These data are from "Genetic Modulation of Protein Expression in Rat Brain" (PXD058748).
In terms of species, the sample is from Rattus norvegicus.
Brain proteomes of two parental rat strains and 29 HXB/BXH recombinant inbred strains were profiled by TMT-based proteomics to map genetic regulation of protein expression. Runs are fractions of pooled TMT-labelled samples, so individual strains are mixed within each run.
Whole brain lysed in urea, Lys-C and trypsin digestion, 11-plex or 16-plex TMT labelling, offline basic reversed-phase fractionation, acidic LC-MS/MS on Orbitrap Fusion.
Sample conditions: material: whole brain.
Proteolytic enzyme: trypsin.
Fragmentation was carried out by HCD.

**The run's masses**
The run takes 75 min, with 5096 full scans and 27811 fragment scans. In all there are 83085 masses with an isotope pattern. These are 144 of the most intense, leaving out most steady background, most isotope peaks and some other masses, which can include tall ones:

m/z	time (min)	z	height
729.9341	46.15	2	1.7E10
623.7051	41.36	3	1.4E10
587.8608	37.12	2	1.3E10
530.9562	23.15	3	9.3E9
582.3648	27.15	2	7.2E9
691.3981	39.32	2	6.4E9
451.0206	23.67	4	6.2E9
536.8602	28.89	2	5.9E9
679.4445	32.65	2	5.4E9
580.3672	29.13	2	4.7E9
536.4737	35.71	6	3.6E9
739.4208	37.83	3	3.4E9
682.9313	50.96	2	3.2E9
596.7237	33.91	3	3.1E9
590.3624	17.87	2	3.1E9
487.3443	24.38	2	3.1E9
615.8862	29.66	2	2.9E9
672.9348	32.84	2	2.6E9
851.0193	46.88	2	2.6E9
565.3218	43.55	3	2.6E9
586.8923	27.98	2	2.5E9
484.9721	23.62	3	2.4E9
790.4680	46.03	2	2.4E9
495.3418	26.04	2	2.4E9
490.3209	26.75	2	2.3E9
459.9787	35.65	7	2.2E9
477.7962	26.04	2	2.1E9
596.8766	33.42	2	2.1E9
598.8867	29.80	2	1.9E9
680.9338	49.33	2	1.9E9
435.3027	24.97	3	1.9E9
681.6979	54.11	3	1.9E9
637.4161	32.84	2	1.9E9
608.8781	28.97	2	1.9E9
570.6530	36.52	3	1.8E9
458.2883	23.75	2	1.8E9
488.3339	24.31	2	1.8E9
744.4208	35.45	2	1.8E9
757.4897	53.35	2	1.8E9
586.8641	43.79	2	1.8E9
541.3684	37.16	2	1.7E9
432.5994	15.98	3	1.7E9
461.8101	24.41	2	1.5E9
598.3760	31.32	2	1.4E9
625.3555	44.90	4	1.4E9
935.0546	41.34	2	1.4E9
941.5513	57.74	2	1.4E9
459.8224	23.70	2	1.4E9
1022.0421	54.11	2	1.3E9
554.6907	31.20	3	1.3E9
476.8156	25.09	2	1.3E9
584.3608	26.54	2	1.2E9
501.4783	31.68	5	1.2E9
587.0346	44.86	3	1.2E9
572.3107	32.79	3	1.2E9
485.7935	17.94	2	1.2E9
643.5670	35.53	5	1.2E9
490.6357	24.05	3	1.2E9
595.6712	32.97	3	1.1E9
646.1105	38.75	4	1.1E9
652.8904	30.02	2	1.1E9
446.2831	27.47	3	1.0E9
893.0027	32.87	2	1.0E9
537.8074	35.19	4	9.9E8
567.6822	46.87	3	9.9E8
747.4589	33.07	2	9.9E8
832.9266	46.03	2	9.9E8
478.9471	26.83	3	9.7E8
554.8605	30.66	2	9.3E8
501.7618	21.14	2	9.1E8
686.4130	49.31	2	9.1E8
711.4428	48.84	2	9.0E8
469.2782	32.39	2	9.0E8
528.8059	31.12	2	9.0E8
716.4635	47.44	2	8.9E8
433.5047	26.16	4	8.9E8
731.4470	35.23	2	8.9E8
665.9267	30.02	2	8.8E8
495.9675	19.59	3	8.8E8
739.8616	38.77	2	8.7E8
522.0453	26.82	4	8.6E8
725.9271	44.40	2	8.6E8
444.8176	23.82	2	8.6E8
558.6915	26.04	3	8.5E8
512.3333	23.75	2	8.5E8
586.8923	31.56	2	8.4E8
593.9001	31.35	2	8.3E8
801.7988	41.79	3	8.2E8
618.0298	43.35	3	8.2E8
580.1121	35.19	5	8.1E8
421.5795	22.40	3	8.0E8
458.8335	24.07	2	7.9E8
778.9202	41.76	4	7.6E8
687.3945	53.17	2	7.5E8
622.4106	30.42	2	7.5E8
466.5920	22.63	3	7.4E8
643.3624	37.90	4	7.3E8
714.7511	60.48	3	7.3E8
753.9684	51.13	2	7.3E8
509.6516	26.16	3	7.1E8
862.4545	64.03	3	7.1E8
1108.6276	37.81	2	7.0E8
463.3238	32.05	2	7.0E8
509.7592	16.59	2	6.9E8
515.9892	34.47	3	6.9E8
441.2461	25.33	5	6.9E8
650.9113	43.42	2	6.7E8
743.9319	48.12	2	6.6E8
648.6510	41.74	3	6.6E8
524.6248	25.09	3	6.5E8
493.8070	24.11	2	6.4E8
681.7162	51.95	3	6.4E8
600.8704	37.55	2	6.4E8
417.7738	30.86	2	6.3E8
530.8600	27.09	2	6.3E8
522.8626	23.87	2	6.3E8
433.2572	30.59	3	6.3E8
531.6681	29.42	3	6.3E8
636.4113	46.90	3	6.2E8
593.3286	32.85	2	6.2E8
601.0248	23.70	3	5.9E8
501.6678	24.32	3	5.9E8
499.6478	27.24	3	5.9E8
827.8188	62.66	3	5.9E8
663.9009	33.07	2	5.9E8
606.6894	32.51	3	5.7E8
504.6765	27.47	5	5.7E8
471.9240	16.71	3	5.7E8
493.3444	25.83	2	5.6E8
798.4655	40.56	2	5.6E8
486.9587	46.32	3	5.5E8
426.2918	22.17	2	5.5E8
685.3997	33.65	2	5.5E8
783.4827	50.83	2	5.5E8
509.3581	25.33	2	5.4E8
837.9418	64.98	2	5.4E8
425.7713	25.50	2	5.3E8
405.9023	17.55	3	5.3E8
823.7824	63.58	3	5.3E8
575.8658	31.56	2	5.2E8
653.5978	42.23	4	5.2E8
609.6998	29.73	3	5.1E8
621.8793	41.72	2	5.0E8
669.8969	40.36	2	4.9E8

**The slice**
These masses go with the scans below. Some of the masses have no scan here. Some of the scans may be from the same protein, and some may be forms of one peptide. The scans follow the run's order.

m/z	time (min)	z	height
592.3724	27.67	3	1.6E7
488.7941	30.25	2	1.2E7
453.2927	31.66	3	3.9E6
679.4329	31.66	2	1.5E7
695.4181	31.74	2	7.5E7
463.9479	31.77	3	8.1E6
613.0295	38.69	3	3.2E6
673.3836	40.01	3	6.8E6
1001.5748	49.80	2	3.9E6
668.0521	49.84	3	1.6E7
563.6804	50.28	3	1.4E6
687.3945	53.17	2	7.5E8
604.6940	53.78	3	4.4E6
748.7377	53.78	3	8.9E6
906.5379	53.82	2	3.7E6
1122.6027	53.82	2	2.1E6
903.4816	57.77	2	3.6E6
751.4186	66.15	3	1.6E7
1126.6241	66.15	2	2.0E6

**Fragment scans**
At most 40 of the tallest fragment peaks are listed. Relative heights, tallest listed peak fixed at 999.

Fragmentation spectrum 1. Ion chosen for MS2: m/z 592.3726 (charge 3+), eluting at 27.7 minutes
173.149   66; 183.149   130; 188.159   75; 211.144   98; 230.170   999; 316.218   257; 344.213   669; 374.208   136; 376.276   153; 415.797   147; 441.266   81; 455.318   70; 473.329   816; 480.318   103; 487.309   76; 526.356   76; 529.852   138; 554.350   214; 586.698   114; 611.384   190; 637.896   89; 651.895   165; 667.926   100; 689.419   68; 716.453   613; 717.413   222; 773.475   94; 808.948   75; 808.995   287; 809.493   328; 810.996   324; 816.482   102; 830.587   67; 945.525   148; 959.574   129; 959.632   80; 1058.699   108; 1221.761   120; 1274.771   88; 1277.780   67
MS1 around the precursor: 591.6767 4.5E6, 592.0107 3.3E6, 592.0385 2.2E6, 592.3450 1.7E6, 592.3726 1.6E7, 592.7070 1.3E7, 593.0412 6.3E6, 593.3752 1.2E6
Proposed sequence: [TMT6plex]-NPLYVEK[TMT6plex]PK[TMT6plex]
Reliability: near certain
Ion assignments:
y1 +K[TMT6plex]: 376.276
y2 +P: 473.329
y3 +K[TMT6plex]: 830.587
y3(2+): 415.797
y4 +E: 959.632
y4(2+): 480.318
y5 +V: 1058.699
y5(2+): 529.852
y6 +Y: 1221.761
y6(2+): 611.384
y7(2+) +L: 667.926
y8(2+) +P: 716.453
b1 +[TMT6plex]-N: 344.213
b2 +P: 441.266
b3 +L: 554.350
b4 +Y: 717.413
b5 +V: 816.482
b6 +E: 945.525
b7(2+) +K[TMT6plex]: 651.895
y2-H2O: 455.318
a1: 316.218
a3: 526.356
a4: 689.419
p-NH3(3+): 586.698
internal PL-CO: 183.149
internal PL: 211.144
internal PLY: 374.208
internal EK[TMT6plex]: 487.309
internal PLYVEK[TMT6plex]: 959.574
whole tag: 230.170

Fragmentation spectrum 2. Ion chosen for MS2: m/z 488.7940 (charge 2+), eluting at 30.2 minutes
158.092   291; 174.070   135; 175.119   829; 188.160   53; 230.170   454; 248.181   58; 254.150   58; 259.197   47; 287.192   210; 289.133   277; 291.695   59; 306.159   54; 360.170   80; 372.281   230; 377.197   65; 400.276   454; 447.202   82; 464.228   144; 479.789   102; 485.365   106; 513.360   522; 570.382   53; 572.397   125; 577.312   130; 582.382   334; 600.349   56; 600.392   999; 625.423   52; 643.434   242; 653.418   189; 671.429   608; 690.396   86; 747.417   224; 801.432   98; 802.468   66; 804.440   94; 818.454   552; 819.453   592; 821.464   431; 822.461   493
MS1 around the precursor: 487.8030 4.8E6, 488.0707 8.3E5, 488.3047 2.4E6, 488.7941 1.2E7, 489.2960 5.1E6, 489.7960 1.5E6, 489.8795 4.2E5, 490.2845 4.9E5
Proposed sequence: [TMT6plex]-GLLSAMR
Reliability: very likely
Ion assignments:
y1 +R: 175.119
y2 +M: 306.159
y3 +A: 377.197
y4 +S: 464.228
y5 +L: 577.312
y6 +L: 690.396
b1 +[TMT6plex]-G: 287.192
b2 +L: 400.276
b3 +L: 513.360
b4 +S: 600.392
b5 +A: 671.429
b6 +M: 802.468
y1-NH3: 158.092
y2-NH3: 289.133
y3-NH3: 360.170
y4-NH3: 447.202
b4-H2O: 582.382
b5-H2O: 653.418
a1: 259.197
a2: 372.281
a3: 485.365
a4: 572.397
a5: 643.434
p-H2O(2+): 479.789
whole tag: 230.170

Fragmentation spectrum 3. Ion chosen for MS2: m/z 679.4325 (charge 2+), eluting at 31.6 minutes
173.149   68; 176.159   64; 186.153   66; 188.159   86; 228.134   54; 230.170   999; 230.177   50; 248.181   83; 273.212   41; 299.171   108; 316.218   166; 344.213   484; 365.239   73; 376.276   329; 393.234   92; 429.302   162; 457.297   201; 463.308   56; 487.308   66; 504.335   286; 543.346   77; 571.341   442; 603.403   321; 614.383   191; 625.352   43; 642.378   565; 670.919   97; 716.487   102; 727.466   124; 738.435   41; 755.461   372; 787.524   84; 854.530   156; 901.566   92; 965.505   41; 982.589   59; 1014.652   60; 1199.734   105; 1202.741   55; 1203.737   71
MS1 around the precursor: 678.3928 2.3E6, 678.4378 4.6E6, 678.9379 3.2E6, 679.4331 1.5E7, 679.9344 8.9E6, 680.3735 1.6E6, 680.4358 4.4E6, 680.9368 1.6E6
Proposed sequence: [TMT6plex]-NLNAIVQK[TMT6plex]
Reliability: near certain
Ion assignments:
y1 +K[TMT6plex]: 376.276
y2 +Q: 504.335
y3 +V: 603.403
y4 +I: 716.487
y5 +A: 787.524
y6 +N: 901.566
y7 +L: 1014.652
b1 +[TMT6plex]-N: 344.213
b2 +L: 457.297
b3 +N: 571.341
b4 +A: 642.378
b5 +I: 755.461
b6 +V: 854.530
b7 +Q: 982.589
y2-NH3: 487.308
b4-NH3: 625.352
b5-NH3: 738.435
a1: 316.218
a2: 429.302
a3: 543.346
a4: 614.383
a5: 727.466
p-NH3(2+): 670.919
internal LN: 228.134
internal LNA: 299.171
whole tag: 230.170

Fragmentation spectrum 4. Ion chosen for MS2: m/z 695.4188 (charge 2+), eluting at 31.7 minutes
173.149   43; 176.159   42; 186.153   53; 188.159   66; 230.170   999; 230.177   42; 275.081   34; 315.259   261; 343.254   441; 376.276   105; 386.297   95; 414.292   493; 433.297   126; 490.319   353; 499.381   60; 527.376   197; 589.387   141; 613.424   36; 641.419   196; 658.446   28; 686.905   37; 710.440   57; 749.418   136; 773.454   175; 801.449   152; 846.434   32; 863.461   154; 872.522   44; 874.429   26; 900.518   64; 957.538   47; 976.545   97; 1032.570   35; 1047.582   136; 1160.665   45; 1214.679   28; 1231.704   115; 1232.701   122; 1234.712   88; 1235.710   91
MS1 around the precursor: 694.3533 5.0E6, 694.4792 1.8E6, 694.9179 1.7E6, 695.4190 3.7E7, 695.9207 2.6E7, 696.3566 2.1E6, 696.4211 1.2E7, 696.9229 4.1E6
Proposed sequence: [TMT6plex]-LALNC[Carbamidomethyl]VGGK[TMT6plex]
Reliability: near certain
Ion assignments:
y1 +K[TMT6plex]: 376.276
y2 +G: 433.297
y3 +G: 490.319
y4 +V: 589.387
y5 +C[Carbamidomethyl]: 749.418
y6 +N: 863.461
y7 +L: 976.545
y8 +A: 1047.582
b1 +[TMT6plex]-L: 343.254
b2 +A: 414.292
b3 +L: 527.376
b4 +N: 641.419
b5 +C[Carbamidomethyl]: 801.449
b6 +V: 900.518
b7 +G: 957.538
y6-NH3: 846.434
a1: 315.259
a2: 386.297
a3: 499.381
a4: 613.424
a5: 773.454
a6: 872.522
p-NH3(2+): 686.905
internal NC[Carbamidomethyl]: 275.081
whole tag: 230.170

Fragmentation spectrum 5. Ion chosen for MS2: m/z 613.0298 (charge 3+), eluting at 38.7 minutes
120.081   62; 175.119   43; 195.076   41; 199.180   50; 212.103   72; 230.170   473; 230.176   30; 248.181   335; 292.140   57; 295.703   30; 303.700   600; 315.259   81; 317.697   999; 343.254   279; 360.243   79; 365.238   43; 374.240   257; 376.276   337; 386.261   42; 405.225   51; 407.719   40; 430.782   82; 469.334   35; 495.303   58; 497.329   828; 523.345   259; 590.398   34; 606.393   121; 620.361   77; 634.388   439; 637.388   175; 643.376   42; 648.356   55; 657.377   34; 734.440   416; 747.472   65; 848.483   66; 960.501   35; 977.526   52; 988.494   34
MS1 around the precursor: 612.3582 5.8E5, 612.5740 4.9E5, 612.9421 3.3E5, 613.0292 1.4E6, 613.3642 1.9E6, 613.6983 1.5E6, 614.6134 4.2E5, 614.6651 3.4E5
Proposed sequence: [TMT6plex]-LPGHLLENPNFK[TMT6plex]
Reliability: near certain
Ion assignments:
y1 +K[TMT6plex]: 376.276
y2 +F: 523.345
y3 +N: 637.388
y4 +P: 734.440
y5 +N: 848.483
y6 +E: 977.526
b1 +[TMT6plex]-L: 343.254
b3 +PG: 497.329
b4 +H: 634.388
b4(2+): 317.697
b5 +L: 747.472
b5(2+): 374.240
b6(2+) +L: 430.782
b7(2+) +E: 495.303
y3-NH3: 620.361
y6-NH3: 960.501
b5-H2O(2+): 365.238
a1: 315.259
a3: 469.334
a4: 606.393
internal NP: 212.103
internal PGH: 292.140
internal PGHL: 405.225
immonium F: 120.081
whole tag: 230.170

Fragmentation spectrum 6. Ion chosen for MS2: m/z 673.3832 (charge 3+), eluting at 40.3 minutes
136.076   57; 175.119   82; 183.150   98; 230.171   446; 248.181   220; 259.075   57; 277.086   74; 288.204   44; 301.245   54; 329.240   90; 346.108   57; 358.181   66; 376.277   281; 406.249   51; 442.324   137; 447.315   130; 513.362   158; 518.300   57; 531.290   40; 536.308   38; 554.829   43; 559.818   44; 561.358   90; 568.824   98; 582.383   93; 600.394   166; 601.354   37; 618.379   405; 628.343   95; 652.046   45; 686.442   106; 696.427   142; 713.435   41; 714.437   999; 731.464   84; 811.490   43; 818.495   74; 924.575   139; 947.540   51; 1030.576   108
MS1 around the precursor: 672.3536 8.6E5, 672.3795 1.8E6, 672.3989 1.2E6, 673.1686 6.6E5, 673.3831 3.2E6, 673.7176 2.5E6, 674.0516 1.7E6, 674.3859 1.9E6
Proposed sequence: [TMT6plex]-VLASNPIM[Oxidation]ESIGNAK[TMT6plex]
Reliability: near certain
Ion assignments:
y1 +K[TMT6plex]: 376.277
y2 +A: 447.315
y3 +N: 561.358
y4 +G: 618.379
y5 +I: 731.464
y6 +S: 818.495
y7 +E: 947.540
b1 +[TMT6plex]-V: 329.240
b2 +L: 442.324
b3 +A: 513.362
b4 +S: 600.394
b5 +N: 714.437
b6 +P: 811.490
b7 +I: 924.575
y4-NH3: 601.354
y8-CH4SO: 1030.576
b4-H2O: 582.383
b5-H2O: 696.427
a1: 301.245
a5: 686.442
internal M[Oxidation]E-H2O: 259.075
internal M[Oxidation]E: 277.086
internal PIM[Oxidation]: 358.181
whole tag: 230.171

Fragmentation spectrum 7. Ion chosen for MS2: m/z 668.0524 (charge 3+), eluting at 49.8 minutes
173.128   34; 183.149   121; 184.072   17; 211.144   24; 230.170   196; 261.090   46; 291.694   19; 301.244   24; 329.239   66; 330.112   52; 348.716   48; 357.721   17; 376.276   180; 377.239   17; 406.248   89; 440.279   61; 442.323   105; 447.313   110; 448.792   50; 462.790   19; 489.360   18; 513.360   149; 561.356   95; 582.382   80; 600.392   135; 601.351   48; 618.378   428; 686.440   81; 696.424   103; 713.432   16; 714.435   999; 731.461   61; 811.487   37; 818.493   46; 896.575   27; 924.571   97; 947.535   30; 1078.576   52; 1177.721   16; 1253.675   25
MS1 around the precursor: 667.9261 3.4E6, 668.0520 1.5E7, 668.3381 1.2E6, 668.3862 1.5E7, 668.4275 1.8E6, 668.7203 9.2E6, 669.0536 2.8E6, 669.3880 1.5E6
Relative to scan 6, the neutral mass is about 15.99 Da lighter. Shared peaks include that scan's b7, y1, y2, y3, y4, y5, y6 and y7.
Proposed sequence: [TMT6plex]-VLASNPIMESIGNAK[TMT6plex]
Reliability: near certain
Ion assignments:
y1 +K[TMT6plex]: 376.276
y2 +A: 447.313
y3 +N: 561.356
y4 +G: 618.378
y5 +I: 731.461
y6 +S: 818.493
y7 +E: 947.535
y8 +M: 1078.576
b1 +[TMT6plex]-V: 329.239
b2 +L: 442.323
b3 +A: 513.360
b4 +S: 600.392
b5 +N: 714.435
b6 +P: 811.487
b7 +I: 924.571
y4-NH3: 601.351
y5-NH3(2+): 357.721
b4-H2O: 582.382
b5-H2O: 696.424
b10-H2O: 1253.675
a1: 301.244
a5: 686.440
a7: 896.575
internal PI-CO: 183.149
internal PI: 211.144
internal ME: 261.090
whole tag: 230.170

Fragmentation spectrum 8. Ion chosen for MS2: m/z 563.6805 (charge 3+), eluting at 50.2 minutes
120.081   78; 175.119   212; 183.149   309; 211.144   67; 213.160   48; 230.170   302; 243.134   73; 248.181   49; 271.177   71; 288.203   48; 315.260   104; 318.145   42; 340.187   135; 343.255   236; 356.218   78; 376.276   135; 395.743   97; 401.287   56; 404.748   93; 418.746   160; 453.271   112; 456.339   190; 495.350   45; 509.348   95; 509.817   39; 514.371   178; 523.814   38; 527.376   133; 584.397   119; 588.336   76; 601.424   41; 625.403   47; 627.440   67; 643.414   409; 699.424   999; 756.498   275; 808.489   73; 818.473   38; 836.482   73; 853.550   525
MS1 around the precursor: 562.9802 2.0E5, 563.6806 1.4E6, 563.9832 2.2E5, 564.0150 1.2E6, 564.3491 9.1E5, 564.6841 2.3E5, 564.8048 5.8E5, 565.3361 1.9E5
Proposed sequence: [TMT6plex]-LLAGDHPIELLLR
Reliability: near certain
Ion assignments:
y1 +R: 175.119
y2 +L: 288.203
y3 +L: 401.287
y4 +L: 514.371
y5 +E: 643.414
y6 +I: 756.498
y7 +P: 853.550
b1 +[TMT6plex]-L: 343.255
b2 +L: 456.339
b3 +A: 527.376
b4 +G: 584.397
b5 +D: 699.424
b6 +H: 836.482
b6(2+): 418.746
b8(2+) +PI: 523.814
b9(2+) +E: 588.336
y2-NH3: 271.177
y5-H2O: 625.403
b6-H2O: 818.473
a1: 315.260
a6: 808.489
internal PI-CO: 183.149
internal PI: 211.144
internal IE: 243.134
internal PIE: 340.187
internal IEL: 356.218
internal PIEL: 453.271
whole tag: 230.170

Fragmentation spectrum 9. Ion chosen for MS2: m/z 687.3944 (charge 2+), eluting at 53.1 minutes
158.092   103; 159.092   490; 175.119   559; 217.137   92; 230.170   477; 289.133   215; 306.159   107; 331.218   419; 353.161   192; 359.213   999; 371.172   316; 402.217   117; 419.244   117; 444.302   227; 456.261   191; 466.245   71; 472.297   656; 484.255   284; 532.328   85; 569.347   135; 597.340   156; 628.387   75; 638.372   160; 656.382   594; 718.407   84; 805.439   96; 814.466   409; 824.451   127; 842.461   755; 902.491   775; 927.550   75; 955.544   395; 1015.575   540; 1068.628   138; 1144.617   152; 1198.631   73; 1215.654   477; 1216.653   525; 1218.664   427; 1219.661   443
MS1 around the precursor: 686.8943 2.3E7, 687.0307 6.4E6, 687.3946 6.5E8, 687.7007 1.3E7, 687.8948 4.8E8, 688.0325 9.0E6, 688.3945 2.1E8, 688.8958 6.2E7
Proposed sequence: [TMT6plex]-ELPSWILMR
Reliability: near certain
Ion assignments:
y1 +R: 175.119
y2 +M: 306.159
y3 +L: 419.244
y4 +I: 532.328
y5 +W: 718.407
y6 +S: 805.439
y7 +P: 902.491
y8 +L: 1015.575
b1 +[TMT6plex]-E: 359.213
b2 +L: 472.297
b3 +P: 569.347
b4 +S: 656.382
b5 +W: 842.461
b6 +I: 955.544
b7 +L: 1068.628
y1-NH3: 158.092
y2-NH3: 289.133
y3-NH3: 402.217
b4-H2O: 638.372
b5-H2O: 824.451
a1: 331.218
a2: 444.302
a4: 628.387
a5: 814.466
a6: 927.550
internal PSW-H2O: 353.161
internal PSW: 371.172
internal LPSW: 484.255
internal PSWIL: 597.340
immonium W: 159.092
whole tag: 230.170

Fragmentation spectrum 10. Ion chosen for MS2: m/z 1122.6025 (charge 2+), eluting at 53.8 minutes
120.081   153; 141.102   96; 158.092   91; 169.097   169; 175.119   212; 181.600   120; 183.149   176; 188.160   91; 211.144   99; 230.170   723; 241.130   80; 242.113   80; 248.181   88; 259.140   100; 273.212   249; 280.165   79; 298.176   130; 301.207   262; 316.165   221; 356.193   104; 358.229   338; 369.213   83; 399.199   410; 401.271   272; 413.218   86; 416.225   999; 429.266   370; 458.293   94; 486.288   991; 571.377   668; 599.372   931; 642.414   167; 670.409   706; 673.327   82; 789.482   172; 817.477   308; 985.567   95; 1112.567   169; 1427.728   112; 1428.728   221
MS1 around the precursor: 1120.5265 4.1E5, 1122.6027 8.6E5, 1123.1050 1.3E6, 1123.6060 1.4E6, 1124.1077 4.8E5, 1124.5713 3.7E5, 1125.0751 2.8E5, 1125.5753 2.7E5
Proposed sequence: [TMT6plex]-AGAGLAFPAFPLSAAGAEPGSR
Reliability: near certain
Ion assignments:
y1 +R: 175.119
y4 +PGS: 416.225
y7 +GAE: 673.327
y12: 1112.567
y15 +PAF: 1427.728
b1 +[TMT6plex]-A: 301.207
b2 +G: 358.229
b3 +A: 429.266
b4 +G: 486.288
b5 +L: 599.372
b6 +A: 670.409
b7 +F: 817.477
b9 +PA: 985.567
y1-NH3: 158.092
y4-NH3: 399.199
a1: 273.212
a3: 401.271
a4: 458.293
a5: 571.377
a6: 642.414
a7: 789.482
internal PA-CO: 141.102
internal PA: 169.097
internal PL-CO: 183.149
internal PL: 211.144
internal PGS: 242.113
internal PLS-H2O: 280.165
internal PLS: 298.176
internal AFP: 316.165
internal PLSA: 369.213
internal PAFP: 413.218
immonium F: 120.081
whole tag: 230.170

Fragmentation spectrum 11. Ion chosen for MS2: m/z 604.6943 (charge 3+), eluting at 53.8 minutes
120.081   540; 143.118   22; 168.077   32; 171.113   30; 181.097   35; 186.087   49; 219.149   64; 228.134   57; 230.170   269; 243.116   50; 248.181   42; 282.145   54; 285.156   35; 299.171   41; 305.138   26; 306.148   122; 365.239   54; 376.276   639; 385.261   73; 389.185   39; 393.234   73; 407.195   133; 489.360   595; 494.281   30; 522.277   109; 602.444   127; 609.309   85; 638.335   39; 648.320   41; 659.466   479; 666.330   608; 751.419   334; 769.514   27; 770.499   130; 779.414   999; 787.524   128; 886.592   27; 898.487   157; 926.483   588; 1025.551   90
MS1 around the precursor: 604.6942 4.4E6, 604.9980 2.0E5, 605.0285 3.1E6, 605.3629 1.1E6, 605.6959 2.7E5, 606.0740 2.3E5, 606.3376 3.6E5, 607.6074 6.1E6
Proposed sequence: [TMT6plex]-YESGLFVQGLLK[TMT6plex]
Reliability: near certain
Ion assignments:
y1 +K[TMT6plex]: 376.276
y2 +L: 489.360
y3 +L: 602.444
y4 +G: 659.466
y5 +Q: 787.524
y6 +V: 886.592
b1 +[TMT6plex]-Y: 393.234
b2 +E: 522.277
b3 +S: 609.309
b4 +G: 666.330
b5 +L: 779.414
b6 +F: 926.483
b7 +V: 1025.551
y5-NH3: 770.499
b4-H2O: 648.320
a1: 365.239
a2: 494.281
a4: 638.335
a5: 751.419
a6: 898.487
internal GL-CO: 143.118
internal GL: 171.113
internal QG: 186.087
internal VQ: 228.134
internal VQG: 285.156
internal QGL: 299.171
immonium F: 120.081
whole tag: 230.170

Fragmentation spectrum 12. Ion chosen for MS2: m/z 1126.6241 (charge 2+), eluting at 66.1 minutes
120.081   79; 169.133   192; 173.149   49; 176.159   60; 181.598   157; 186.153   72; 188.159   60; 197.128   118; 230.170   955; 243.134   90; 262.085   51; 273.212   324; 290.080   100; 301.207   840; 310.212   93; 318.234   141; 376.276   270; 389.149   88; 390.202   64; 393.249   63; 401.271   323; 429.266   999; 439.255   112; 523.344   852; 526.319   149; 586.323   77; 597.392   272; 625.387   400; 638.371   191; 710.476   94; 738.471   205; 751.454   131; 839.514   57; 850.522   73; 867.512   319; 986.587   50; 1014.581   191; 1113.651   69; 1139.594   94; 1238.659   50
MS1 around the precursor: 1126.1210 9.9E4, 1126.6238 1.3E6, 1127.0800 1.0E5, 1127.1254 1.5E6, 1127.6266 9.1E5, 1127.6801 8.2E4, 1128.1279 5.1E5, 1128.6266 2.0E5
Proposed sequence: [TMT6plex]-AQPVIEFVC[Carbamidomethyl]EVLDFK[TMT6plex]
Reliability: near certain
Ion assignments:
y1 +K[TMT6plex]: 376.276
y2 +F: 523.344
y3 +D: 638.371
y4 +L: 751.454
y5 +V: 850.522
y7 +C[Carbamidomethyl]E: 1139.594
y8 +V: 1238.659
b1 +[TMT6plex]-A: 301.207
b2 +Q: 429.266
b3 +P: 526.319
b4 +V: 625.387
b5 +I: 738.471
b6 +E: 867.512
b7 +F: 1014.581
b8 +V: 1113.651
a1: 273.212
a2: 401.271
a4: 597.392
a5: 710.476
a6: 839.514
a7: 986.587
internal PV-CO: 169.133
internal PV: 197.128
internal IE: 243.134
internal C[Carbamidomethyl]E-CO: 262.085
internal C[Carbamidomethyl]E: 290.080
internal PVI: 310.212
internal VC[Carbamidomethyl]E: 389.149
internal IEF: 390.202
internal PVIE: 439.255
internal PVIEF: 586.323
immonium F: 120.081
whole tag: 230.170

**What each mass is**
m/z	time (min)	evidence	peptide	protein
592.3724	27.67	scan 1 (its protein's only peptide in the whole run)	[TMT6plex]-NPLYVEK[TMT6plex]PK[TMT6plex]	Mtmr12 (rests on one peptide)
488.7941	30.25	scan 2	[TMT6plex]-GLLSAMR	Grm1
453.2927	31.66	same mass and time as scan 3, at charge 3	[TMT6plex]-NLNAIVQK[TMT6plex]	Coro1a
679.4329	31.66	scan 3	[TMT6plex]-NLNAIVQK[TMT6plex]	Coro1a
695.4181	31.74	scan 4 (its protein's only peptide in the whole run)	[TMT6plex]-LALNC[Carbamidomethyl]VGGK[TMT6plex]	Mecr (rests on one peptide)
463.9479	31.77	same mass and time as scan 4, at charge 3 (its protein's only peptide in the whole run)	[TMT6plex]-LALNC[Carbamidomethyl]VGGK[TMT6plex]	Mecr (rests on one peptide)
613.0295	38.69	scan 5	[TMT6plex]-LPGHLLENPNFK[TMT6plex]	Grm1
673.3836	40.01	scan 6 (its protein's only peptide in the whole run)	[TMT6plex]-VLASNPIM[Oxidation]ESIGNAK[TMT6plex]	Myo5a (rests on one peptide)
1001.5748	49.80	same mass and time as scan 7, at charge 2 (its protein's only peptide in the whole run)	[TMT6plex]-VLASNPIMESIGNAK[TMT6plex]	Myo5a (rests on one peptide)
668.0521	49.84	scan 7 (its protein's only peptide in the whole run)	[TMT6plex]-VLASNPIMESIGNAK[TMT6plex]	Myo5a (rests on one peptide)
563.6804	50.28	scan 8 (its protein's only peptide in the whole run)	[TMT6plex]-LLAGDHPIELLLR	Sparcl1 (rests on one peptide)
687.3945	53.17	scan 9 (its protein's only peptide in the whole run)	[TMT6plex]-ELPSWILMR	Atp5mf (rests on one peptide)
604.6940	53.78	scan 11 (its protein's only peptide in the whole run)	[TMT6plex]-YESGLFVQGLLK[TMT6plex]	C9orf72 (rests on one peptide)
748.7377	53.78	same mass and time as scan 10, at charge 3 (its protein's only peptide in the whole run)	[TMT6plex]-AGAGLAFPAFPLSAAGAEPGSR	Crppa (rests on one peptide)
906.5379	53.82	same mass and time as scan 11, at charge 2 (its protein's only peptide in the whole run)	[TMT6plex]-YESGLFVQGLLK[TMT6plex]	C9orf72 (rests on one peptide)
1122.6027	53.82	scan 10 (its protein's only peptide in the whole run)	[TMT6plex]-AGAGLAFPAFPLSAAGAEPGSR	Crppa (rests on one peptide)
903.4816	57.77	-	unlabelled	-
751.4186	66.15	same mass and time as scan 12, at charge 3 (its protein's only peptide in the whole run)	[TMT6plex]-AQPVIEFVC[Carbamidomethyl]EVLDFK[TMT6plex]	Ago2 (rests on one peptide)
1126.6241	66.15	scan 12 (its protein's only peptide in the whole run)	[TMT6plex]-AQPVIEFVC[Carbamidomethyl]EVLDFK[TMT6plex]	Ago2 (rests on one peptide)

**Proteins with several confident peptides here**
- Scans 2 and 5: 2 peptides of Metabotropic glutamate receptor 1 (Grm1, P23385). These scans cover residues 298-304 and 380-391 of its 1199 residues.